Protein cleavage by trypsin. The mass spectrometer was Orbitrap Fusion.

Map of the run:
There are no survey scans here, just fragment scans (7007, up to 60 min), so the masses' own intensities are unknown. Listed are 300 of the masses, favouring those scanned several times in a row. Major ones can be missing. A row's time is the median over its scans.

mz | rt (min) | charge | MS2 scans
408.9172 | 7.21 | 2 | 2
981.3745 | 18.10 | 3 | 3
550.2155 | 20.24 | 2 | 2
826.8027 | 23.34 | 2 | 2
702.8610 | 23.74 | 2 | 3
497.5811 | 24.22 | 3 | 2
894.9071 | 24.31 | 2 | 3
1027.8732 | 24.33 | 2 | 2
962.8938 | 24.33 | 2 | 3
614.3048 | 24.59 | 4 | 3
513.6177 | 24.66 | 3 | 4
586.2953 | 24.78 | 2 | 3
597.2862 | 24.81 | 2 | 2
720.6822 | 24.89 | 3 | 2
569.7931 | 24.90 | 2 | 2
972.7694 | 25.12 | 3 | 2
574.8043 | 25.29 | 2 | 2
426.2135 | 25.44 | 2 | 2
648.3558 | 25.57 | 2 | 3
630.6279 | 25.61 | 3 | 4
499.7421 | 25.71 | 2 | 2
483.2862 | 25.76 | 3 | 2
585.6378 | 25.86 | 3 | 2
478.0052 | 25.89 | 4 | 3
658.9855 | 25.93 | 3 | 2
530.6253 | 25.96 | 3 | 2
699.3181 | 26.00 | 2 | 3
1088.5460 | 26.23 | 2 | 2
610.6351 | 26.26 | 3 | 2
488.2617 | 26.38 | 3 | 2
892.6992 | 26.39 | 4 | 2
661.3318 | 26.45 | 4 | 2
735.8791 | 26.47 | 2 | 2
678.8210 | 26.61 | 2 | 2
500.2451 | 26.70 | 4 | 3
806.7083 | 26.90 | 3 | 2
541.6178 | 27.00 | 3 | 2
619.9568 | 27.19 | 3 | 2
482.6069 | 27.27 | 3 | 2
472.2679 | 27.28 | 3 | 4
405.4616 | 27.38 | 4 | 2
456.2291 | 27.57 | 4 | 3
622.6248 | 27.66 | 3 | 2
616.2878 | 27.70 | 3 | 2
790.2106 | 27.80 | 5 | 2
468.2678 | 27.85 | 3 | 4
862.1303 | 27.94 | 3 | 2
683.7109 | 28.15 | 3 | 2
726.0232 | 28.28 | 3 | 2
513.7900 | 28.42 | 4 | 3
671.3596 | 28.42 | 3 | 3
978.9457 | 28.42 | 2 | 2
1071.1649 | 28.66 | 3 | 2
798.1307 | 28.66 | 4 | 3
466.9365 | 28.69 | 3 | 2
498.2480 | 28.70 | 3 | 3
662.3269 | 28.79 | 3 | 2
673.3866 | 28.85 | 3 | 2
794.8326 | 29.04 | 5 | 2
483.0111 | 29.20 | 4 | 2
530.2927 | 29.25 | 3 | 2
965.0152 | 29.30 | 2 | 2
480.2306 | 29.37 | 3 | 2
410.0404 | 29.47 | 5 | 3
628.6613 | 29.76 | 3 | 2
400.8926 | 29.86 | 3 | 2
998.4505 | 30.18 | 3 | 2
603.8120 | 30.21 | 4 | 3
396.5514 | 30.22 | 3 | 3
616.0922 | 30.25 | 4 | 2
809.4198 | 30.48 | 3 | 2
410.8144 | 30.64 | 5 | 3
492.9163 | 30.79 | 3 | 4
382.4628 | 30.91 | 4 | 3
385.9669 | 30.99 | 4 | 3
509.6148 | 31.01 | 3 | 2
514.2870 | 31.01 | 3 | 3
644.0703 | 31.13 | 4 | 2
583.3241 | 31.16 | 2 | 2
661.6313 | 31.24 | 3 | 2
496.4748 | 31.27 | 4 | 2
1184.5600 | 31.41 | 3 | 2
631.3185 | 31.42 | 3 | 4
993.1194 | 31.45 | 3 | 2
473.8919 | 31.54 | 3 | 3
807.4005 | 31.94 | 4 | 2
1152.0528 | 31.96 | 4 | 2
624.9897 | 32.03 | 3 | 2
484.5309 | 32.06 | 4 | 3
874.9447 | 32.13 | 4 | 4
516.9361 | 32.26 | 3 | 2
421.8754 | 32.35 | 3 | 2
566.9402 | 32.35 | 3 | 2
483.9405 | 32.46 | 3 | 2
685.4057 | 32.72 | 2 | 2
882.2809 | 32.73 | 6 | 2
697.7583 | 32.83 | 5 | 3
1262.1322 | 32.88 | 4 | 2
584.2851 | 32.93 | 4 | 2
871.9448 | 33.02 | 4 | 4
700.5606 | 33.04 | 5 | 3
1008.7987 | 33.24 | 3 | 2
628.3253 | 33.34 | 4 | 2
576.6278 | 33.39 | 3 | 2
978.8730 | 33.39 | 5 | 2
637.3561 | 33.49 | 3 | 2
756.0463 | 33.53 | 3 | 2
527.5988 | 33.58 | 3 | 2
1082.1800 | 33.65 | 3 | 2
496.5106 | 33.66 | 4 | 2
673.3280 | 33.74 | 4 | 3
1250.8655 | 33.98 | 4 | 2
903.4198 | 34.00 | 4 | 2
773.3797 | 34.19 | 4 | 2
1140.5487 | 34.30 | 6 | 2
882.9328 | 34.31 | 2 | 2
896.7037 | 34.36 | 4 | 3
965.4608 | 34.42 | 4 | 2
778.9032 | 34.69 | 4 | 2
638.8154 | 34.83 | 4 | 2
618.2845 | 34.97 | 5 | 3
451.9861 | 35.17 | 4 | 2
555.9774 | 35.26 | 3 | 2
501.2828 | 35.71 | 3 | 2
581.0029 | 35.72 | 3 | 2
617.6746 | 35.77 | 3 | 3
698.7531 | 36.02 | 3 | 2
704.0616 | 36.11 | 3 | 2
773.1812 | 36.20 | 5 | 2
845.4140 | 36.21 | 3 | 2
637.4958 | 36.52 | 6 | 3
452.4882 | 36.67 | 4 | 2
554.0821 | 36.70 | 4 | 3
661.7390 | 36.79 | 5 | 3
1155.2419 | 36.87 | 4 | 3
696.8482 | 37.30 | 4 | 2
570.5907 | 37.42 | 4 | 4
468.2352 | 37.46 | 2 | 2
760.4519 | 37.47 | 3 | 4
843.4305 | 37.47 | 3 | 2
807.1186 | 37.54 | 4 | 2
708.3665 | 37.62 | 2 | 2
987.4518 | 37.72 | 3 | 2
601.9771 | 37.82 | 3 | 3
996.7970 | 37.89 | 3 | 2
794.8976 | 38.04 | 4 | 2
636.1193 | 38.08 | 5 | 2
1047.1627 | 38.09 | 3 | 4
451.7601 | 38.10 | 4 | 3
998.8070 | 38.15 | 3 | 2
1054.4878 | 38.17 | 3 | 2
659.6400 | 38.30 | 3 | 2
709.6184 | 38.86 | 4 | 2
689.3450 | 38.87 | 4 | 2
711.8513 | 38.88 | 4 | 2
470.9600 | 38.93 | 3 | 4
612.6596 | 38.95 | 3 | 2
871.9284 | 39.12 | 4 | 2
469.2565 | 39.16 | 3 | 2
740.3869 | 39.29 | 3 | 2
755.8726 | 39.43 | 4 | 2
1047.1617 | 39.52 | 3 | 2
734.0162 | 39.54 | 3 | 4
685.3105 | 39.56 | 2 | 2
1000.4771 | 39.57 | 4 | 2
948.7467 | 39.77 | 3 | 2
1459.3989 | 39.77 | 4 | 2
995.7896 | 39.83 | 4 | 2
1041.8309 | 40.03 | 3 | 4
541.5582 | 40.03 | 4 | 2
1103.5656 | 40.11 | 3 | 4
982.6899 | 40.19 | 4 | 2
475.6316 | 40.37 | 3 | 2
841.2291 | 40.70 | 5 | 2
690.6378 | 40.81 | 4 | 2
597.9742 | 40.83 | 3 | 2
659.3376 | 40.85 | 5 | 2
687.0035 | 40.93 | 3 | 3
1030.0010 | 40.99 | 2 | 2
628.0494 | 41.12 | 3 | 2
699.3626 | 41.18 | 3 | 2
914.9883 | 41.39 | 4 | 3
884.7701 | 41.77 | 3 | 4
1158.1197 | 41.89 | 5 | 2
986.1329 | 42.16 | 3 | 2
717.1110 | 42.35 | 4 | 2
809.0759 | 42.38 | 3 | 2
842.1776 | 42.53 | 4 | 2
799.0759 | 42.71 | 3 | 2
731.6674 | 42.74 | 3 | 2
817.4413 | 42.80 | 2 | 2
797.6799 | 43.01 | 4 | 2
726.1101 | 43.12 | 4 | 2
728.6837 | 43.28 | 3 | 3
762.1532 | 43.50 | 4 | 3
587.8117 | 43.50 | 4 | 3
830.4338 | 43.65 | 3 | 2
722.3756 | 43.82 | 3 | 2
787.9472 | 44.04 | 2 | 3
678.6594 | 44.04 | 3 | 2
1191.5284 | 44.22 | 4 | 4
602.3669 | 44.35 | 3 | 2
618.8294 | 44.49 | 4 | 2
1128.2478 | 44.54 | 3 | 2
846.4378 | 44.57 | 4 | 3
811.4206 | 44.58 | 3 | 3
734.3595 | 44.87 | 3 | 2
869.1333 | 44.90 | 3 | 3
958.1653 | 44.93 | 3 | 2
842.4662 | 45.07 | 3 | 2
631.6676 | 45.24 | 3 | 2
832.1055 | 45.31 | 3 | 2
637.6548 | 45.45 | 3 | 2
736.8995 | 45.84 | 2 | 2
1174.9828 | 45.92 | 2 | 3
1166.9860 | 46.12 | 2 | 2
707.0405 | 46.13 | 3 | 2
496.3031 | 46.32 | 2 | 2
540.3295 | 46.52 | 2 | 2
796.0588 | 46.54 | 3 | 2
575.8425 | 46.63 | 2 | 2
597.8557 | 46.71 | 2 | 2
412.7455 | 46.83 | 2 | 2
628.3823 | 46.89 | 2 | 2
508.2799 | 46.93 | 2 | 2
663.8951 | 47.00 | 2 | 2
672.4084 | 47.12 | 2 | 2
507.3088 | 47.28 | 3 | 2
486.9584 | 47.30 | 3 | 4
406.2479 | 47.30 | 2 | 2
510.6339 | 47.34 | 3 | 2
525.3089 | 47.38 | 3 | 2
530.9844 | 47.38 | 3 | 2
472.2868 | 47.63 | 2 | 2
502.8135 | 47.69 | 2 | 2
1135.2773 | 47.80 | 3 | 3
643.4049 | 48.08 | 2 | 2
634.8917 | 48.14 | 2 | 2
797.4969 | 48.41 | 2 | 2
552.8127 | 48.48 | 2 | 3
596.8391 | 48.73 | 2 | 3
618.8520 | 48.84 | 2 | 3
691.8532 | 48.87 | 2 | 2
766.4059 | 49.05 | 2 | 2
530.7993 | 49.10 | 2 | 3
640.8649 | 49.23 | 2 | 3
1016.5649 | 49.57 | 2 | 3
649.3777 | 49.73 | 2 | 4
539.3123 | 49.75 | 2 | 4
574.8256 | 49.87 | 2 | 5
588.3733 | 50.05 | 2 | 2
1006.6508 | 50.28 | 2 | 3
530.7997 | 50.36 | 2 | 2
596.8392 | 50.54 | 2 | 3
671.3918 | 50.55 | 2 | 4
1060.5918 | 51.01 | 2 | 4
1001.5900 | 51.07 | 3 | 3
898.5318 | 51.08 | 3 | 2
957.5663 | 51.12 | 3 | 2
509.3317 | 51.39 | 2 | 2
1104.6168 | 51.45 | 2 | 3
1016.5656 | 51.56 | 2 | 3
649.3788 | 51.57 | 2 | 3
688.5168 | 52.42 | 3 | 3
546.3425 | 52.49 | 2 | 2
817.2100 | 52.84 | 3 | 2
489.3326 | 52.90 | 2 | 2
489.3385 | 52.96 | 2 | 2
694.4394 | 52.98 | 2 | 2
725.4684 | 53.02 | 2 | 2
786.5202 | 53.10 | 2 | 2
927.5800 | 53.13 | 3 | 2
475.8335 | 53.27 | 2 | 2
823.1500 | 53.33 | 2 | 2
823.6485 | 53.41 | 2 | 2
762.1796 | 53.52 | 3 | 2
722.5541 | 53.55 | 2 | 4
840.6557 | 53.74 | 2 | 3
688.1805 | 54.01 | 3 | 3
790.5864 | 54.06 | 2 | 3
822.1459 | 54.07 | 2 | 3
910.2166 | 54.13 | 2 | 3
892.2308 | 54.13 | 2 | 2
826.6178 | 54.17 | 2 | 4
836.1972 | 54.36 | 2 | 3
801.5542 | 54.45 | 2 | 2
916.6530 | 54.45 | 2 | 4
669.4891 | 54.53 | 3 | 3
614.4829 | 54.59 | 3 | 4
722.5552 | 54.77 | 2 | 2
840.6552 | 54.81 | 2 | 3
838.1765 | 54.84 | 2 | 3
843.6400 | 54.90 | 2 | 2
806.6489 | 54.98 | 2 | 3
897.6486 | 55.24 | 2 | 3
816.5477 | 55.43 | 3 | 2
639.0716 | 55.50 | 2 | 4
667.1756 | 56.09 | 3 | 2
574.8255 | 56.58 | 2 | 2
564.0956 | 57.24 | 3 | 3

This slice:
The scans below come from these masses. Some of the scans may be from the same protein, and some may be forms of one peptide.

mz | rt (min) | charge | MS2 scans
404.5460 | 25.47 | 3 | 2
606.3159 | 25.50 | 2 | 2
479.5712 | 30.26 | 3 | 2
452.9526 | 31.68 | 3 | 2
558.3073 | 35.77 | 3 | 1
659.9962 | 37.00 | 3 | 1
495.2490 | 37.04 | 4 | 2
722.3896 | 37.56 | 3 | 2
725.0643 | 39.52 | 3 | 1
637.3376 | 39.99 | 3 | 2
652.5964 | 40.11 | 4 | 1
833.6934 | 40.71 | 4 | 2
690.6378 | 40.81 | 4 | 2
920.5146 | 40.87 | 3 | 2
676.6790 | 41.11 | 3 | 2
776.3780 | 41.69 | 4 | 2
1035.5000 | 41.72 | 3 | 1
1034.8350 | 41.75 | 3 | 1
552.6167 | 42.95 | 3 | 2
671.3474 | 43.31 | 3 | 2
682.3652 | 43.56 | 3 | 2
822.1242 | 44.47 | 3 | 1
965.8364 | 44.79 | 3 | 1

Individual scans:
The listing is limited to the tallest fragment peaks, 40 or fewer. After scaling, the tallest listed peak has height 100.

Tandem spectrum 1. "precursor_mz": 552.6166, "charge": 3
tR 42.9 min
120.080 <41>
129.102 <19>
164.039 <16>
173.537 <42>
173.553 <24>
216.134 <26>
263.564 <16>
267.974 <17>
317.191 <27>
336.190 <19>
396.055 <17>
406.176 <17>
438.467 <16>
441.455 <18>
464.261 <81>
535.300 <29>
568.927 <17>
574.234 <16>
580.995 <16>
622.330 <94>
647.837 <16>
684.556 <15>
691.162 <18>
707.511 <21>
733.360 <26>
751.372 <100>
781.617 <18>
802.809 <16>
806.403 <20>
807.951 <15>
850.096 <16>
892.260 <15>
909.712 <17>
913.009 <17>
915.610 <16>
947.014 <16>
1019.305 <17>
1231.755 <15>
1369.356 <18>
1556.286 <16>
Matched peaks: y3 = 317.191, y4 = 464.261, y5 = 535.300, y6 = 622.330, y7 = 751.372, b2 = 216.134, b7 = 806.403, y7-H2O = 733.360, Imm-F = 120.080
Top candidate: SKSLFNEVESAFAAR, 99%

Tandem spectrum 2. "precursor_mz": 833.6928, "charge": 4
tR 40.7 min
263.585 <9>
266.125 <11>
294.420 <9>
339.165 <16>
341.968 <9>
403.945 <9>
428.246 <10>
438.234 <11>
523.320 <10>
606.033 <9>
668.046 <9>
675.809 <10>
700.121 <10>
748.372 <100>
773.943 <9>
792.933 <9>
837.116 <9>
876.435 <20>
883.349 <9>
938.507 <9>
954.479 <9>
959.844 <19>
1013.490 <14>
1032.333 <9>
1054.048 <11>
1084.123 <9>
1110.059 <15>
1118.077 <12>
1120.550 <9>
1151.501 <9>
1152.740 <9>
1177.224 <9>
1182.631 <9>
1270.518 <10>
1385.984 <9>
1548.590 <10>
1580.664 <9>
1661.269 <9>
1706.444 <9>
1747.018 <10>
Matched peaks: y6 = 748.372, y7 = 876.435, y8 = 1013.490, y19++ = 1054.048, y20++ = 1118.077, b4-H2O = 339.165, b5-H2O = 438.234
Top candidate: TGPTVTLEVAKQGAM(+15.99)LHGLATLLHQPAYNQR, 60%; else none of these, 40%

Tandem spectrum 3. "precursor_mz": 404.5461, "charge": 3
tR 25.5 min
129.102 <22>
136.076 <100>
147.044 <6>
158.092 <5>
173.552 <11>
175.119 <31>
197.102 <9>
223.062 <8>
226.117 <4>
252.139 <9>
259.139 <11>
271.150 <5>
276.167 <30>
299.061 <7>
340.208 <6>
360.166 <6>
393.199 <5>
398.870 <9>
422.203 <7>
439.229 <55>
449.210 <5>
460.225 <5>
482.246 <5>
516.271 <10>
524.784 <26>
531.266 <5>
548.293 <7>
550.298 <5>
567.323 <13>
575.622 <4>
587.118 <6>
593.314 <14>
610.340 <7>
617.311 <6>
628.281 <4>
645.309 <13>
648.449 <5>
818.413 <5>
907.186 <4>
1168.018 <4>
Matched peaks: y1 = 175.119, y2 = 276.167, y3 = 439.229, y4 = 567.323, y9++ = 524.784, b5 = 531.266, b6 = 645.309, y1-NH3 = 158.092, y2-NH3 = 259.139, y3-NH3 = 422.203, y4-NH3 = 550.298, y7-NH3 = 818.413, y9-NH3++ = 516.271, b3-NH3 = 360.166, b6-NH3 = 628.281, b8-NH3++ = 460.225, a6 = 617.311, precursor-NH3+++ = 398.870, GRG internal = 271.150, Imm-Y = 136.076
Top candidate: YGRGPNKYTR, 99%

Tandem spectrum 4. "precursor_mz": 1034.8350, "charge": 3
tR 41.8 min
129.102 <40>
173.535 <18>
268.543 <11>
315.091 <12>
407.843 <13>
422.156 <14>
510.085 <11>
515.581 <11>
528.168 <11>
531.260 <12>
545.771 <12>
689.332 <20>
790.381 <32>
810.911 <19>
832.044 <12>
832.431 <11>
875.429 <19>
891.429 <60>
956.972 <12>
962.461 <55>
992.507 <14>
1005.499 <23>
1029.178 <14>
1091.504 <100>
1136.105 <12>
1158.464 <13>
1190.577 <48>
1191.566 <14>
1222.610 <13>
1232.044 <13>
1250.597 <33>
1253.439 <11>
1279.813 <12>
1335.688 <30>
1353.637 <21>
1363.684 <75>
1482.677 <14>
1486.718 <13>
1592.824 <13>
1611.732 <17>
Matched peaks: y5 = 531.260, y7 = 689.332, y8 = 790.381, y9 = 891.429, y10 = 962.461, y11 = 1091.504, y12 = 1190.577, y13 = 1353.637, y14 = 1482.677, y15 = 1611.732, b8 = 1005.499, b11 = 1250.597, b12 = 1363.684, b14++ = 810.911, b15++ = 875.429, b16++ = 956.972, a11 = 1222.610, a12 = 1335.688, EEY internal = 422.156
Top candidate: SQEYDRLISSAIKEEYVEATTSAGNQGR, 90%

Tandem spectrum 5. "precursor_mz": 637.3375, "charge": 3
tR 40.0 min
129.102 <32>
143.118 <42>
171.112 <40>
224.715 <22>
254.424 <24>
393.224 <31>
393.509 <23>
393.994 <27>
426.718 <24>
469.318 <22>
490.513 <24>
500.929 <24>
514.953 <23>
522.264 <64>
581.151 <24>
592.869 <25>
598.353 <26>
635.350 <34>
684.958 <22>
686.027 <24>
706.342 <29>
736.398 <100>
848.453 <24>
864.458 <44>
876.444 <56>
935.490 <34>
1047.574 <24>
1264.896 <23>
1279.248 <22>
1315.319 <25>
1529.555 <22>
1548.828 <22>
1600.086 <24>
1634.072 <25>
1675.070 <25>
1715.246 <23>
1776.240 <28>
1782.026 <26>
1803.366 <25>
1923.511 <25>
Matched peaks: y3 = 393.224, y4 = 522.264, y5 = 635.350, y6 = 736.398, y7 = 864.458, y8 = 935.490, b2 = 171.112, b5 = 469.318, b8 = 876.444, a2 = 143.118, a8 = 848.453
Top candidate: VAVAKYDEVAQTLEFAR, 99%

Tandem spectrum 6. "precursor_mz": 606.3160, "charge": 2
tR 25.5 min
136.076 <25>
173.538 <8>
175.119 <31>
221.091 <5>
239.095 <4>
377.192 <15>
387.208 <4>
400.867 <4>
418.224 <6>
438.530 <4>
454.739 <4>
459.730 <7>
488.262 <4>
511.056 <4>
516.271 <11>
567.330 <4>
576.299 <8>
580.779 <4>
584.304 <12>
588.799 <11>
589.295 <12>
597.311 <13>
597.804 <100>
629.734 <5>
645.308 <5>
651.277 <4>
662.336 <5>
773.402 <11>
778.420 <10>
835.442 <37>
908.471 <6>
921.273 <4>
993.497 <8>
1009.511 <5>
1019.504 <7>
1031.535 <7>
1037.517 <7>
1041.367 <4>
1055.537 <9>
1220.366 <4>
The same neutral mass as scan 3, at another charge and at about the same time. The peaks in common include scan 3's b6, y1 and y4.
Matched peaks: y1 = 175.119, y4 = 567.330, y6 = 778.420, y7 = 835.442, y7++ = 418.224, b2 = 221.091, b3 = 377.192, b6 = 645.308, b7 = 773.402, b7++ = 387.208, b9 = 1037.517, y9-NH3 = 1031.535, y9-NH3++ = 516.271, b8-H2O++ = 459.730, b9-H2O = 1019.504, precursor-H2O++ = 597.311, precursor-NH3++ = 597.804, Imm-Y = 136.076
Top candidate: YGRGPNKYTR, 99%

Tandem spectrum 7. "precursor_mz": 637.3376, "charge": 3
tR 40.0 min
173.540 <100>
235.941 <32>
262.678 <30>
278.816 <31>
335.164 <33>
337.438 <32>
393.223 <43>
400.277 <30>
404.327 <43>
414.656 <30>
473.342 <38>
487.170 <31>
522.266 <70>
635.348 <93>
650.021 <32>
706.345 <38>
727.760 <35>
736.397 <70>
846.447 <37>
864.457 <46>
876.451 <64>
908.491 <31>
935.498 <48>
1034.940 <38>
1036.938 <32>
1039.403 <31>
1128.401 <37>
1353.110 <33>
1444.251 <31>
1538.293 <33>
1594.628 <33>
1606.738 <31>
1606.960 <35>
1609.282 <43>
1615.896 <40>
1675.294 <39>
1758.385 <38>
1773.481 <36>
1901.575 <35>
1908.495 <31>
Same precursor as scan 5 and at about the same time. The peaks in common include that scan's b8, y3, y4, y5, y6, y7 and y8.
Matched peaks: y3 = 393.223, y4 = 522.266, y5 = 635.348, y6 = 736.397, y7 = 864.457, y8 = 935.498, b8 = 876.451, y7-H2O = 846.447
Top candidate: VAVAKYDEVAQTLEFAR, 90%

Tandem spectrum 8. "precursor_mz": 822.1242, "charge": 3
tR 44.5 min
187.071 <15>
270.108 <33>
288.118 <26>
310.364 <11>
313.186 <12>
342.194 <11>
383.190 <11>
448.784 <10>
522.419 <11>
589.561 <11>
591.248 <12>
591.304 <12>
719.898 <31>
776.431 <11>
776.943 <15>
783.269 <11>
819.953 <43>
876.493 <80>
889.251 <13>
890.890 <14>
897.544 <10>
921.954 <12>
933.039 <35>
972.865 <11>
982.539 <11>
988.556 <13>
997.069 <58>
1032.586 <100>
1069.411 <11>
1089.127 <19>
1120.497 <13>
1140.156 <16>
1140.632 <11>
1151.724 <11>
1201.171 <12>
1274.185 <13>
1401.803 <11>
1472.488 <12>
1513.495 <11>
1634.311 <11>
Matched peaks: y8 = 982.539, y13++ = 719.898, y14++ = 776.431, y15++ = 819.953, y16++ = 876.493, y17++ = 933.039, y18++ = 997.069, y19++ = 1032.586, y20++ = 1089.127, b2 = 187.071, b3 = 288.118, y18-NH3++ = 988.556, b3-H2O = 270.108, b4-H2O = 383.190, IAQ internal = 313.186
Top candidate: DATIAQLISLGAARTPVQNQQLR, 90%

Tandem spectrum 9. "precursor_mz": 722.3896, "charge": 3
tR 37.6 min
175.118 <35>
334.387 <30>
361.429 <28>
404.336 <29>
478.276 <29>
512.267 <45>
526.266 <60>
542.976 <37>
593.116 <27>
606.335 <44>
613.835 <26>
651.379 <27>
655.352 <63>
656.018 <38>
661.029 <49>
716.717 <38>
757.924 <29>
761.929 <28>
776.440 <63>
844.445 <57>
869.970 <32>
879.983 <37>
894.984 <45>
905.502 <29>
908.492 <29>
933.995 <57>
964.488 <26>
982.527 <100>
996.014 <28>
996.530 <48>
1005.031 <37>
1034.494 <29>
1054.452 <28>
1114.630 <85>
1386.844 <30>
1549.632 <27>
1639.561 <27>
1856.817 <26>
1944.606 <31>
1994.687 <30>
Matched peaks: y1 = 175.118, y4 = 478.276, y5 = 606.335, y7 = 776.440, y10 = 1114.630, y17+++ = 661.029, b9++ = 526.266, b15++ = 844.445, b18++ = 996.014, y15-NH3++ = 869.970, y16-NH3++ = 933.995, y17-NH3++ = 982.527, b9-NH3 = 1034.494, precursor-NH3+++ = 716.717
Top candidate: (+42.01)-AAPQEARREPIQAVQVFGR, 90%

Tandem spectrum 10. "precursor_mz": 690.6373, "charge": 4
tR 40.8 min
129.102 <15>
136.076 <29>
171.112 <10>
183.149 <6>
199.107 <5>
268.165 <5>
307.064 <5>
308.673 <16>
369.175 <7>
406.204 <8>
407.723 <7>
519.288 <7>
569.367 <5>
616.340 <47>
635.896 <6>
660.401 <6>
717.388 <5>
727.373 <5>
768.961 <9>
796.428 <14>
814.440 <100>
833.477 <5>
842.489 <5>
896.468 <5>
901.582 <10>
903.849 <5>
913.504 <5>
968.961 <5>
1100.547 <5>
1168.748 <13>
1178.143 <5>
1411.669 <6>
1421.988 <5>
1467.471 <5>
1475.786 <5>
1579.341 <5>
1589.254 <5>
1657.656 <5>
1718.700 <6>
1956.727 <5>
Matched peaks: y4 = 406.204, y5 = 519.288, y6 = 616.340, y6++ = 308.673, y7 = 717.388, y8 = 814.440, y8++ = 407.723, y9 = 913.504, b6 = 660.401, b8 = 901.582, b11 = 1168.748, b16++ = 842.489, b24+++ = 833.477, y8-H2O = 796.428, b15-H2O++ = 768.961, VA internal = 171.112, PT internal = 199.107, PVA internal = 268.165, Imm-Y = 136.076
Top candidate: FKTVALKLPVAPSTTEYVPTPISGSR, 90%

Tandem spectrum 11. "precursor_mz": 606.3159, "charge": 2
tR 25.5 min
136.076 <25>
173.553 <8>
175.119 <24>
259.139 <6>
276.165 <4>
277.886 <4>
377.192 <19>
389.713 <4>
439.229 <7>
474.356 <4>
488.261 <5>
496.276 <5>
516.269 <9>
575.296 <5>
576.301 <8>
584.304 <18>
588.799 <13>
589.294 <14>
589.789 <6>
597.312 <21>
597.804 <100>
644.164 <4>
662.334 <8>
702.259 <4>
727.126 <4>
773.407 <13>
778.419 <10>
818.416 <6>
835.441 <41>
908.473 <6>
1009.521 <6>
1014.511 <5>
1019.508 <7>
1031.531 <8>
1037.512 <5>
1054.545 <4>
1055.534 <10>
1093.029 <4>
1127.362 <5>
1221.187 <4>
Same precursor as scan 6 and at about the same time. The peaks in common include that scan's b3, b7, b9, y1, y6 and y7.
Matched peaks: y1 = 175.119, y2 = 276.165, y3 = 439.229, y6 = 778.419, y6++ = 389.713, y7 = 835.441, y8++ = 496.276, b3 = 377.192, b7 = 773.407, b9 = 1037.512, y2-NH3 = 259.139, y7-NH3 = 818.416, y9-NH3 = 1031.531, y9-NH3++ = 516.269, b9-H2O = 1019.508, a9 = 1009.521, precursor-H2O++ = 597.312, precursor-NH3++ = 597.804, Imm-Y = 136.076
Top candidate: YGRGPNKYTR, 99%

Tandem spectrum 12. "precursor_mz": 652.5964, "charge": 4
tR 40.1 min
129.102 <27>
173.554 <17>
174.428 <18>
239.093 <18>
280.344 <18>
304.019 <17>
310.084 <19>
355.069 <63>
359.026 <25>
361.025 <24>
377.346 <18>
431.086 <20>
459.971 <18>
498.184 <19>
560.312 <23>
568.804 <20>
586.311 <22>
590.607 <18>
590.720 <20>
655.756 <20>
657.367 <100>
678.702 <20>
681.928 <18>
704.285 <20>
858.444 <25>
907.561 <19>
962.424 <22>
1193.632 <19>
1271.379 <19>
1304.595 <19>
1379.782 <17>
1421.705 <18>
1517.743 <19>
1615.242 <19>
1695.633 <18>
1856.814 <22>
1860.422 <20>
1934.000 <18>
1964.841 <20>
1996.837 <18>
Matched peaks: y5 = 560.312, y6 = 657.367, y8 = 858.444, b6 = 586.311, b11++ = 568.804, b18-NH3 = 1934.000
Top candidate: GLKTGEITAQHLMQQLSNPGLQSR, 60%; else none of these, 40%

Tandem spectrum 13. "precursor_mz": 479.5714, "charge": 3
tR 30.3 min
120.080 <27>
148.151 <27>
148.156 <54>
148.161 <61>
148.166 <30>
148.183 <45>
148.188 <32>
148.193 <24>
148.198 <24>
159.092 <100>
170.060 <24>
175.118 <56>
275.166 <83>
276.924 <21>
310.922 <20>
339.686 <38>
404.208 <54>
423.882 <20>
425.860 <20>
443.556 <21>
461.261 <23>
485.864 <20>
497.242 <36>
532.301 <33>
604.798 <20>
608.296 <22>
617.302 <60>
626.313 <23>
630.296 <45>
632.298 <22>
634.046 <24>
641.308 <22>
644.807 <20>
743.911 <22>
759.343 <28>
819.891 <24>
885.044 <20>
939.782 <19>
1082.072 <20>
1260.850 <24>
Matched peaks: y1 = 175.118, y4++ = 275.166, y5++ = 339.686, y6++ = 404.208, y8++ = 497.242, b5 = 630.296, b6 = 759.343, y3-NH3 = 461.261, y4-NH3 = 532.301, y10-NH3++ = 617.302, Imm-F = 120.080, Imm-W = 159.092
Top candidate: WTRADEEAFRR, 99%

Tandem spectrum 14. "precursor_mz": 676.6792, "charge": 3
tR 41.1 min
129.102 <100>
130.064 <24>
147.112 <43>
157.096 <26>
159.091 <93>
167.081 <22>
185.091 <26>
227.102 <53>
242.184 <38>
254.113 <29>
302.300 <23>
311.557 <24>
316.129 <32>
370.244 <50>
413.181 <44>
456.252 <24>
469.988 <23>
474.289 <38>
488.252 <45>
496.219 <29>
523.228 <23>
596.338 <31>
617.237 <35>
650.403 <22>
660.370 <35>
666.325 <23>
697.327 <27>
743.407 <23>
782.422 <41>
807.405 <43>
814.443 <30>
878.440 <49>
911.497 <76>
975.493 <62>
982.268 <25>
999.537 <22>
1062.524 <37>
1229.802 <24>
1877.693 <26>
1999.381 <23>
Matched peaks: y1 = 147.112, y4 = 474.289, y5 = 660.370, y6 = 807.405, y7 = 878.440, y8 = 975.493, y8++ = 488.252, y9 = 1062.524, b2 = 242.184, b3 = 370.244, b5 = 596.338, b6 = 782.422, y1-H2O = 129.102, y6-CH4SO = 743.407, y7-CH4SO = 814.443, y8-CH4SO = 911.497, y8-CH4SO++ = 456.252, PS-CO internal = 157.096, PS-H2O internal = 167.081, PS internal = 185.091, PE internal = 227.102, EW internal = 316.129, PEW internal = 413.181, PAM(+15.99)WD internal = 617.237, Imm-W = 159.091
Top candidate: IKQPEWPSSPAM(+15.99)WDLVK, 99%

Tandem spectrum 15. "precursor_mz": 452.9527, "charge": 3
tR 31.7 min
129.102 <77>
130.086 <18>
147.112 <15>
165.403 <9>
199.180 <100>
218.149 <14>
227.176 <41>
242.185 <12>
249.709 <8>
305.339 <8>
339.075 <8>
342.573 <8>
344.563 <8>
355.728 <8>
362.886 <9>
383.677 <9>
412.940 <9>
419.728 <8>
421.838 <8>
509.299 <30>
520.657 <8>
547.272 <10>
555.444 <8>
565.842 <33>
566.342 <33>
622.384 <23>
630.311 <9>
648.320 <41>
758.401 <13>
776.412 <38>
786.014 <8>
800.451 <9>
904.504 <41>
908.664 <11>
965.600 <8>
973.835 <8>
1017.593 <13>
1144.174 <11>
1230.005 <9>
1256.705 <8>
Matched peaks: y1 = 147.112, y2 = 218.149, y5 = 547.272, y6 = 648.320, y7 = 776.412, y8 = 904.504, y9 = 1017.593, y9++ = 509.299, y10++ = 565.842, y11++ = 622.384, b2 = 227.176, y1-H2O = 129.102, y1-NH3 = 130.086, y6-H2O = 630.311, y7-H2O = 758.401, a2 = 199.180, LK internal = 242.185, y10++ 13C = 566.342
Top candidate: LLLLKKTEEAAK, 99%

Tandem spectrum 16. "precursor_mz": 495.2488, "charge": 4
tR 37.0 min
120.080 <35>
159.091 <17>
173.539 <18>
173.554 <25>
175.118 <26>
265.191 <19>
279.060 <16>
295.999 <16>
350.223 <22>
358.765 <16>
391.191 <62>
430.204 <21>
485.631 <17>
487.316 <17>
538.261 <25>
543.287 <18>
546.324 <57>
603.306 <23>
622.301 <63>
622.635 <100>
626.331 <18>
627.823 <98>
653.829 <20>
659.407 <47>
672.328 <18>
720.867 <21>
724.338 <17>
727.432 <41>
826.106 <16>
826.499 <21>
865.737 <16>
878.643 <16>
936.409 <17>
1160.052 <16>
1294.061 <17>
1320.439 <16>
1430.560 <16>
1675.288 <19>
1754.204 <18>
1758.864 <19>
Matched peaks: y1 = 175.118, y3 = 391.191, y4 = 538.261, y5 = 724.338, y7 = 936.409, y9++ = 603.306, y10++ = 653.829, y15+++ = 622.301, b5 = 543.287, b6 = 672.328, b11++ = 627.823, b12++ = 720.867, GRTD internal = 430.204, Imm-F = 120.080, Imm-W = 159.091, y15+++ 13C = 622.635
Top candidate: LGRTDETLRPDWFSER, 99%

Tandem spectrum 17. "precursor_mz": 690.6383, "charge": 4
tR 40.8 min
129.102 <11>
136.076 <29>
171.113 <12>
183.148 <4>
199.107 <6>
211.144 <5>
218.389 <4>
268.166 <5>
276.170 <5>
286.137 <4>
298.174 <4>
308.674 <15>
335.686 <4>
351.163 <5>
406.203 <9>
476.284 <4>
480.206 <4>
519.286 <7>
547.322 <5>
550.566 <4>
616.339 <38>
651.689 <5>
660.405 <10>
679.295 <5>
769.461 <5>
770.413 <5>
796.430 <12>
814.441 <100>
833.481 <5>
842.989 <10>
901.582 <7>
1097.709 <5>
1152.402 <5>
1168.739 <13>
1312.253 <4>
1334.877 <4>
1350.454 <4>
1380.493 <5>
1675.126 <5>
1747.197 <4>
The same precursor as scan 10 and at about the same time. Shared peaks include that scan's b6, b8, b11, y4, y5, y6, y6++ and y8.
Matched peaks: y4 = 406.203, y5 = 519.286, y6 = 616.339, y6++ = 308.674, y8 = 814.441, b2 = 276.170, b4 = 476.284, b5 = 547.322, b6 = 660.405, b8 = 901.582, b10 = 1097.709, b11 = 1168.739, y8-H2O = 796.430, VA internal = 171.113, LP-CO internal = 183.148, PT internal = 199.107, LP internal = 211.144, PVA internal = 268.166, PST internal = 286.137, VPT internal = 298.174, PSTTEY internal = 679.295, Imm-Y = 136.076
Top candidate: FKTVALKLPVAPSTTEYVPTPISGSR, 90%

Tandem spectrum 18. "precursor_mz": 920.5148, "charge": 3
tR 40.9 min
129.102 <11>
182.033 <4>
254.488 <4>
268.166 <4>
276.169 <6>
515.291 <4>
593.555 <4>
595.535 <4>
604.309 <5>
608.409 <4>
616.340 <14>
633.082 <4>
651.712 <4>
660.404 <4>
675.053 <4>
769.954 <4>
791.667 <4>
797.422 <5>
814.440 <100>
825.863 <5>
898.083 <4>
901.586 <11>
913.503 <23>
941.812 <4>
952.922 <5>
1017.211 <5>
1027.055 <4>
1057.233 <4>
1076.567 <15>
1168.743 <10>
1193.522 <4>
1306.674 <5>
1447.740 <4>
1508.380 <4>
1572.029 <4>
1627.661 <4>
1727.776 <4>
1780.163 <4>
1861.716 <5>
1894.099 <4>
The same neutral mass as scan 17, in a different charge state and at about the same time. Recurring here: that scan's b2, b6, b8, b11, y6 and y8.
Matched peaks: y6 = 616.340, y8 = 814.440, y9 = 913.503, y10 = 1076.567, y12 = 1306.674, b2 = 276.169, b6 = 660.404, b8 = 901.586, b11 = 1168.743, y8-NH3 = 797.422, PVA internal = 268.166
Top candidate: FKTVALKLPVAPSTTEYVPTPISGSR, 90%

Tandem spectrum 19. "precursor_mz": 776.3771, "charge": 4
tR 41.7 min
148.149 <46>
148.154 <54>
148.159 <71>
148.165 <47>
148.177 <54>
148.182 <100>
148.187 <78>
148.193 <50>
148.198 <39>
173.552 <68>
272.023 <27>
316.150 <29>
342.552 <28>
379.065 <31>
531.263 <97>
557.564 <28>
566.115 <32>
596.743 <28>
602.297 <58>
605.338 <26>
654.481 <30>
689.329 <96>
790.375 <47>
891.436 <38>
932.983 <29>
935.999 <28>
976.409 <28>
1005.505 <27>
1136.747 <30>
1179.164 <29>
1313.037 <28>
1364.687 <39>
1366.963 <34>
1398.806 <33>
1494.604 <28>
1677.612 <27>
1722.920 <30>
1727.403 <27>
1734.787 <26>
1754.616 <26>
The same neutral mass as scan 4, in a different charge state and at about the same time. Shared peaks include that scan's b8, y5, y7, y8 and y9.
Matched peaks: y5 = 531.263, y6 = 602.297, y7 = 689.329, y8 = 790.375, y9 = 891.436, b8 = 1005.505
Top candidate: SQEYDRLISSAIKEEYVEATTSAGNQGR, 60%; else none of these, 40%

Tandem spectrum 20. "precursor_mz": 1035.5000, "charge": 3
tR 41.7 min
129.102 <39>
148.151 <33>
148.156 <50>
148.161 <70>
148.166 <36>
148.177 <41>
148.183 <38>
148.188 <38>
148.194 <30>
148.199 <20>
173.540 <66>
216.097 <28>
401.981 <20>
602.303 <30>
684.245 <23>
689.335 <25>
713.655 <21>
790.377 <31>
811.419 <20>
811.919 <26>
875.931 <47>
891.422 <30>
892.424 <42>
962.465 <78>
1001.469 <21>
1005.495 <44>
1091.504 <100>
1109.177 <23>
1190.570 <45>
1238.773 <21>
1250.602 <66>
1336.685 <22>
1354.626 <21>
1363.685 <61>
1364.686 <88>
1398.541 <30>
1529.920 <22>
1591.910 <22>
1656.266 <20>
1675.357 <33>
Matched peaks: y6 = 602.303, y7 = 689.335, y8 = 790.377, y9 = 891.422, y10 = 962.465, y11 = 1091.504, y12 = 1190.570, b2 = 216.097, b7 = 892.424, b8 = 1005.495, b11 = 1250.602, b12 = 1363.685, b12 13C = 1364.686
Top candidate: SQEYDRLISSAIKEEYVEATTSAGNQGR via the M+2 peak, 90%

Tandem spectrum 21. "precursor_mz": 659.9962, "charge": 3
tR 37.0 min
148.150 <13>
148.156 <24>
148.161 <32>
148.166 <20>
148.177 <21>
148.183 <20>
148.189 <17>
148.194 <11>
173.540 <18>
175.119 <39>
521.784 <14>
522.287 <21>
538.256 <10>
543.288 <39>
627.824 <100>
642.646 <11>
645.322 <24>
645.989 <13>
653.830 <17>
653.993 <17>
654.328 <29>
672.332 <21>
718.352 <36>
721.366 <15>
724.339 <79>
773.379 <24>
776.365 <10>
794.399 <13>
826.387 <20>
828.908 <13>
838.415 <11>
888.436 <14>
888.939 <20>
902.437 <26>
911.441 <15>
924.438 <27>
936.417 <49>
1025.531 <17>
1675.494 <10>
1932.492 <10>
Same neutral mass as scan 16, in a different charge state and at about the same time. The peaks in common include that scan's b5, b6, b11++, y1, y4, y5, y7 and y10++.
Matched peaks: y1 = 175.119, y4 = 538.256, y5 = 724.339, y7 = 936.417, y10++ = 653.830, y11++ = 718.352, y13++ = 826.387, b5 = 543.288, b6 = 672.332, b7 = 773.379, b9++ = 521.784, b11++ = 627.824, b13++ = 794.399, b15++ = 902.437, y10-NH3++ = 645.322, y15-NH3++ = 924.438, b9-NH3 = 1025.531, b14-H2O++ = 828.908, precursor-H2O+++ = 653.993, precursor-H2O+++ 13C = 654.328
Top candidate: LGRTDETLRPDWFSER, 99%

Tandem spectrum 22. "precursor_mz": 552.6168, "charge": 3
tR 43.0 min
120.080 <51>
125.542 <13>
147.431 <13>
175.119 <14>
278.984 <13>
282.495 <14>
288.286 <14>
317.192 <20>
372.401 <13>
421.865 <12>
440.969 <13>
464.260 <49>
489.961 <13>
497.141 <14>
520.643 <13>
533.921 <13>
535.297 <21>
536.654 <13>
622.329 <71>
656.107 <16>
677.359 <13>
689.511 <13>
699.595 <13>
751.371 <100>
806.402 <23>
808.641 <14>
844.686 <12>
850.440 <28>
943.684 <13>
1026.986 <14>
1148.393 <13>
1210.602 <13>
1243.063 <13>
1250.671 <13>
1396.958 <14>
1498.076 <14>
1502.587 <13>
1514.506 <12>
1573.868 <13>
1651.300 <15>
Same precursor as scan 1 and at about the same time. The peaks in common include scan 1's b7, y3, y4, y5, y6 and y7.
Matched peaks: y1 = 175.119, y3 = 317.192, y4 = 464.260, y5 = 535.297, y6 = 622.329, y7 = 751.371, y8 = 850.440, b6 = 677.359, b7 = 806.402, Imm-F = 120.080
Top candidate: SKSLFNEVESAFAAR, 99%

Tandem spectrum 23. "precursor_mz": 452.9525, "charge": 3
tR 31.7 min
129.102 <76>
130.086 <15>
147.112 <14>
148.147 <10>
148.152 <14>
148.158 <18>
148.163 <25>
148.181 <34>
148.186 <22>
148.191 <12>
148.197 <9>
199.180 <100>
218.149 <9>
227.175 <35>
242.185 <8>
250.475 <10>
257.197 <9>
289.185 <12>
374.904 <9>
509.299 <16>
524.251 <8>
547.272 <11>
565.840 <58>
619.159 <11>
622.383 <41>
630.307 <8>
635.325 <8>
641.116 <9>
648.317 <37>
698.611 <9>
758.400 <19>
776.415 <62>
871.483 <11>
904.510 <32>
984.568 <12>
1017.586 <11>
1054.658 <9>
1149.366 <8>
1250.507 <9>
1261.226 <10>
Same precursor as scan 15 and at about the same time. Recurring here: scan 15's y5, y6, y7, y8, y9, y9++, y10++ and y11++.
Matched peaks: y1 = 147.112, y2 = 218.149, y3 = 289.185, y5 = 547.272, y6 = 648.317, y7 = 776.415, y8 = 904.510, y9 = 1017.586, y9++ = 509.299, y10++ = 565.840, y11++ = 622.383, b2 = 227.175, y1-H2O = 129.102, y1-NH3 = 130.086, y6-H2O = 630.307, y7-H2O = 758.400, a2 = 199.180, LK internal = 242.185, KK internal = 257.197
Top candidate: LLLLKKTEEAAK, 99%

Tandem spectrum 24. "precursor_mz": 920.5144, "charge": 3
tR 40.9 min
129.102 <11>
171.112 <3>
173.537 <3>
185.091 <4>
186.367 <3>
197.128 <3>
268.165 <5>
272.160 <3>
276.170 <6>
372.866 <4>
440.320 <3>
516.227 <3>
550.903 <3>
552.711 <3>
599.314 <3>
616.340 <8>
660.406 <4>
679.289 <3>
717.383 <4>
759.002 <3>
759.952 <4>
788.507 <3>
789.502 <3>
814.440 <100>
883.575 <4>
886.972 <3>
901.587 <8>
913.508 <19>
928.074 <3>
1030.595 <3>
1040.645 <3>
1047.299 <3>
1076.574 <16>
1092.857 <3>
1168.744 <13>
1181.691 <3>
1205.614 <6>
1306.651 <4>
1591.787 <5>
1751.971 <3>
The same precursor as scan 18 and at about the same time. The peaks in common include that scan's b6, b8, b11, y6, y8, y9, y10 and y12.
Matched peaks: y6 = 616.340, y7 = 717.383, y8 = 814.440, y9 = 913.508, y10 = 1076.574, y11 = 1205.614, y12 = 1306.651, y15 = 1591.787, b2 = 276.170, b6 = 660.406, b7 = 788.507, b8 = 901.587, b11 = 1168.744, y6-NH3 = 599.314, b8-H2O = 883.575, VA internal = 171.112, PS internal = 185.091, PV internal = 197.128, PVA internal = 268.165, TVA internal = 272.160, PSTTE internal = 516.227, PSTTEY internal = 679.289
Top candidate: FKTVALKLPVAPSTTEYVPTPISGSR, 90%

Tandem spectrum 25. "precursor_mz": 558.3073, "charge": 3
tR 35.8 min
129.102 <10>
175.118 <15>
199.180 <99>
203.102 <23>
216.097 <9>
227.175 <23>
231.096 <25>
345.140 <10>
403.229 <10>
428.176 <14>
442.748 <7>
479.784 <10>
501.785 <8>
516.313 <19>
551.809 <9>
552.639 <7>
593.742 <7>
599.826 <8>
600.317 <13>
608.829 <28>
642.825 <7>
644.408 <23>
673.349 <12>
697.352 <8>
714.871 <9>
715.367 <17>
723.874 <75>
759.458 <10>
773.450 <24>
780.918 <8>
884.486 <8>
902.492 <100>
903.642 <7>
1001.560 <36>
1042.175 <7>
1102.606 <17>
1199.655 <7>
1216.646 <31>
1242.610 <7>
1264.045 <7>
Matched peaks: y1 = 175.118, y3 = 403.229, y4 = 516.313, y5 = 644.408, y6 = 773.450, y7 = 902.492, y8 = 1001.560, y9 = 1102.606, y9++ = 551.809, y10 = 1216.646, y10++ = 608.829, y11++ = 673.349, y12++ = 723.874, b2 = 227.175, y7-H2O = 884.486, y7-H2O++ = 442.748, y10-H2O++ = 599.826, y10-NH3++ = 600.317, y12-H2O++ = 714.871, y12-NH3++ = 715.367, a2 = 199.180, TE-CO internal = 203.102, NT internal = 216.097, TE internal = 231.096, TEN internal = 345.140
Top candidate: LITENTVEEKIVER, 99%

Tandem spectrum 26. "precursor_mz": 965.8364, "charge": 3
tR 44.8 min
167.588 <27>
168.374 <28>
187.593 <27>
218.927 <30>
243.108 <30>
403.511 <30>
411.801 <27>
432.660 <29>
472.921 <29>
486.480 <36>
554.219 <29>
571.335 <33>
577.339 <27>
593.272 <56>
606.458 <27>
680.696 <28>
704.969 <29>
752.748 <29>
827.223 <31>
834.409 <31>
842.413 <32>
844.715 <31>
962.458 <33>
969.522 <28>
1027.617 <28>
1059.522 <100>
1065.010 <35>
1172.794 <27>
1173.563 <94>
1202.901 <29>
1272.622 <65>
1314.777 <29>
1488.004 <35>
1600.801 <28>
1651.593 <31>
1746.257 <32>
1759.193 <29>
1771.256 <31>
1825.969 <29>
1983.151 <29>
Matched peaks: y5 = 593.272, y7 = 834.409, y8 = 962.458, y9 = 1059.522, y10 = 1173.563, y11 = 1272.622
Top candidate: QAKDLVSVLQEANQVVNPQLQTMADR, 60%; else none of these, 40%

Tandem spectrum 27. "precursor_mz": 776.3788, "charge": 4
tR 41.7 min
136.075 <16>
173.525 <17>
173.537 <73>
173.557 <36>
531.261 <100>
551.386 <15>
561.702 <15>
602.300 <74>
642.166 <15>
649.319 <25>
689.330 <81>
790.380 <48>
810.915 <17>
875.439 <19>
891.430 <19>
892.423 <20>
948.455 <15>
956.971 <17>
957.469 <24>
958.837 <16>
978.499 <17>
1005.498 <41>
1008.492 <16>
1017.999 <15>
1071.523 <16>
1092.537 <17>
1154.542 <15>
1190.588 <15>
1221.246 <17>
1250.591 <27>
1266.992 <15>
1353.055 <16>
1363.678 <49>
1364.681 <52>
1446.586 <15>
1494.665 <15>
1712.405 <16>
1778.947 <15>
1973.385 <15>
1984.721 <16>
Same neutral mass as scan 4, in a different charge state and at about the same time. Shared peaks include scan 4's b14++, b15++, b16++, y5, y7, y8, y9 and y12.
Matched peaks: y5 = 531.261, y6 = 602.300, y7 = 689.330, y8 = 790.380, y9 = 891.430, y12 = 1190.588, b7 = 892.423, b8 = 1005.498, b9 = 1092.537, b11 = 1250.591, b12 = 1363.678, b14++ = 810.915, b15++ = 875.439, b16++ = 956.971, b16-NH3++ = 948.455, Imm-Y = 136.075, b16++ 13C = 957.469, b12 13C = 1364.681
Top candidate: SQEYDRLISSAIKEEYVEATTSAGNQGR, 90%

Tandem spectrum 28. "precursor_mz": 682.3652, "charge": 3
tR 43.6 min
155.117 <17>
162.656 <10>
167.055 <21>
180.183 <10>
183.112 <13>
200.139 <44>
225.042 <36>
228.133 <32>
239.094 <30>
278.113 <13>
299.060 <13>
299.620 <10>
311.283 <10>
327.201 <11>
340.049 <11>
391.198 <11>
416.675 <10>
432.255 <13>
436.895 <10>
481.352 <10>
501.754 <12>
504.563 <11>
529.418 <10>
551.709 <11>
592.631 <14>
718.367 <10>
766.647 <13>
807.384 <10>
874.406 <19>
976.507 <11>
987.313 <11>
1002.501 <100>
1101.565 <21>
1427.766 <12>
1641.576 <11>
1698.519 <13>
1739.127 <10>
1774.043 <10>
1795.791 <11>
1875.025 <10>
Matched peaks: y3 = 432.255, y8 = 1002.501, y8++ = 501.754, y9 = 1101.565, y12 = 1427.766, b2 = 228.133, a2 = 200.139, LNV internal = 327.201, INY internal = 391.198
Top candidate: NINYILNVVPVMQDERK, 90%

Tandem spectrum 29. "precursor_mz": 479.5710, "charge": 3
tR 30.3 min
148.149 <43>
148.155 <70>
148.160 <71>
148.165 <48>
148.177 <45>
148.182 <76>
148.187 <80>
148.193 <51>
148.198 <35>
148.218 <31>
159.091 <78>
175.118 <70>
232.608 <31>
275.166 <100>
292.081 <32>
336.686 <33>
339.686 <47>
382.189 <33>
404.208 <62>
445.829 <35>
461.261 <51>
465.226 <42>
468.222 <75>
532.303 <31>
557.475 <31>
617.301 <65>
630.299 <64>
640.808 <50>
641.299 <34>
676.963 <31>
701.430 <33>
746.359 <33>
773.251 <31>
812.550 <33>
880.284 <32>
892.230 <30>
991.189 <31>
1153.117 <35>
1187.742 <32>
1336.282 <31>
Same precursor as scan 13 and at about the same time. Recurring here: scan 13's b5, y1, y4++, y5++ and y6++.
Matched peaks: y1 = 175.118, y4++ = 275.166, y5++ = 339.686, y6++ = 404.208, b5 = 630.299, y3-NH3 = 461.261, y10-NH3++ = 617.301, Imm-W = 159.091
Top candidate: WTRADEEAFRR, 90%

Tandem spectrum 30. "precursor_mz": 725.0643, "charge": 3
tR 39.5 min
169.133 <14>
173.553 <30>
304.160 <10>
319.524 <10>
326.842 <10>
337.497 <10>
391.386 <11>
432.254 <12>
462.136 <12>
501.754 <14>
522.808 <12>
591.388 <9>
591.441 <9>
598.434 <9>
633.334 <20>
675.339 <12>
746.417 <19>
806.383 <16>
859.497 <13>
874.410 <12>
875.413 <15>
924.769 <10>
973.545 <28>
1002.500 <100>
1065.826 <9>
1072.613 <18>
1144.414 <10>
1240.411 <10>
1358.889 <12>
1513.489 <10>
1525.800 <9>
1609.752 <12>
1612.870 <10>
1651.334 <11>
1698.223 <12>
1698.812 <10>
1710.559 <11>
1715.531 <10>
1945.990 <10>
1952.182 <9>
Against scan 28, this peptide measures about 128.10 Da heavier. Recurring here: that scan's y3, y8 and y8++.
Matched peaks: y3 = 432.254, y5 = 675.339, y6 = 806.383, y8 = 1002.500, y8++ = 501.754, b5 = 633.334, b6 = 746.417, b7 = 859.497, b8 = 973.545, b9 = 1072.613
Top candidate: KNINYILNVVPVMQDERK, 99%

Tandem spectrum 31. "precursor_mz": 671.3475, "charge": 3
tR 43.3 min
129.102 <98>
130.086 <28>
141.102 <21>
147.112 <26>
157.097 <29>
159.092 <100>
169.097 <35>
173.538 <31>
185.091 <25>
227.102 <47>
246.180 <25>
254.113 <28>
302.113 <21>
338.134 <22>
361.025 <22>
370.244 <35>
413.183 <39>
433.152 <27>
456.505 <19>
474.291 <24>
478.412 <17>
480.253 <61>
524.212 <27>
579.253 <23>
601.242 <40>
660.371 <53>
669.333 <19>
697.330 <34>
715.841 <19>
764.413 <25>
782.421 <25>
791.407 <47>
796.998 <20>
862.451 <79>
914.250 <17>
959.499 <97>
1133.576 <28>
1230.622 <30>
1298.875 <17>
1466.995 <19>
Against scan 14, this peptide measures about 16.00 Da lighter. Shared peaks include scan 14's b3, b6, y1, y4 and y5. Shifted by that mass, divided by the ion's charge: scan 14's y6 to 791.407, y7 to 862.451, y8 to 959.499, y8++ to 480.253.
Matched peaks: y1 = 147.112, y2 = 246.180, y4 = 474.291, y5 = 660.371, y6 = 791.407, y7 = 862.451, y8 = 959.499, y8++ = 480.253, y10 = 1133.576, y11 = 1230.622, b3 = 370.244, b6 = 782.421, y1-H2O = 129.102, y1-NH3 = 130.086, b6-H2O = 764.413, PA-CO internal = 141.102, PS-CO internal = 157.097, PA internal = 169.097, PS internal = 185.091, PE internal = 227.102, WD internal = 302.113, PEW internal = 413.183, MWD internal = 433.152, PAMWD internal = 601.242, Imm-W = 159.092
Top candidate: IKQPEWPSSPAMWDLVK, 99%

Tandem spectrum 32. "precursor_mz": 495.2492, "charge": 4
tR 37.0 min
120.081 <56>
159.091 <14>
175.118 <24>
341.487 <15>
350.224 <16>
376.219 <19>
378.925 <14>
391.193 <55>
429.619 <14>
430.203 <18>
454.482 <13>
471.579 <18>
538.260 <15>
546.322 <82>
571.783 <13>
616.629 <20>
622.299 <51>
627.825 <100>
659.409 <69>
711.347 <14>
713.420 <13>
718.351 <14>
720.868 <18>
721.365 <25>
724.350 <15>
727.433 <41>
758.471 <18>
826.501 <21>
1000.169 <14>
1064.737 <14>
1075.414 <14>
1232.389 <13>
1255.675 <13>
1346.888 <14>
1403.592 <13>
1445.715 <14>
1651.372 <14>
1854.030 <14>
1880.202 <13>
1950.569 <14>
Same neutral mass as scan 21, at another charge and at about the same time. The peaks in common include that scan's b11++, y1, y4 and y11++.
Matched peaks: y1 = 175.118, y3 = 391.193, y4 = 538.260, y11++ = 718.351, y15+++ = 622.299, b11++ = 627.825, b12++ = 720.868, GRTD internal = 430.203, Imm-F = 120.081, Imm-W = 159.091, b12++ 13C = 721.365
Top candidate: LGRTDETLRPDWFSER, 90%

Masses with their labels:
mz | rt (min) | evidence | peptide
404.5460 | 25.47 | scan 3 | YGRGPNKYTR
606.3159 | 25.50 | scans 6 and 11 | YGRGPNKYTR
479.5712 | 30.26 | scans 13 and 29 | WTRADEEAFRR
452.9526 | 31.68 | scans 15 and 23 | LLLLKKTEEAAK
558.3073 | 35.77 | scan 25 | LITENTVEEKIVER
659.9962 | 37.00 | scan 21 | LGRTDETLRPDWFSER
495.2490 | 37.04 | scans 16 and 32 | LGRTDETLRPDWFSER
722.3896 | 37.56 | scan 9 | (+42.01)-AAPQEARREPIQAVQVFGR
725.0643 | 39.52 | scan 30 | KNINYILNVVPVMQDERK
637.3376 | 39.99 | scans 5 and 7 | VAVAKYDEVAQTLEFAR
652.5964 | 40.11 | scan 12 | GLKTGEITAQHLMQQLSNPGLQSR (uncertain)
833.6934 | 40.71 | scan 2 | TGPTVTLEVAKQGAM(+15.99)LHGLATLLHQPAYNQR (uncertain)
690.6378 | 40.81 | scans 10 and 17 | FKTVALKLPVAPSTTEYVPTPISGSR
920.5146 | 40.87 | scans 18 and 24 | FKTVALKLPVAPSTTEYVPTPISGSR
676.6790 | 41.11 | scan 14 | IKQPEWPSSPAM(+15.99)WDLVK
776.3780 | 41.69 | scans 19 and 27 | SQEYDRLISSAIKEEYVEATTSAGNQGR
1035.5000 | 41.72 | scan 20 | SQEYDRLISSAIKEEYVEATTSAGNQGR via the M+2 peak
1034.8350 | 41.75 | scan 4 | SQEYDRLISSAIKEEYVEATTSAGNQGR
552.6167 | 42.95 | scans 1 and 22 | SKSLFNEVESAFAAR
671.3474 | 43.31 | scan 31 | IKQPEWPSSPAMWDLVK
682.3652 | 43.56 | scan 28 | NINYILNVVPVMQDERK
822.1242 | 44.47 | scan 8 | DATIAQLISLGAARTPVQNQQLR
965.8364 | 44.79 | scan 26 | QAKDLVSVLQEANQVVNPQLQTMADR (uncertain)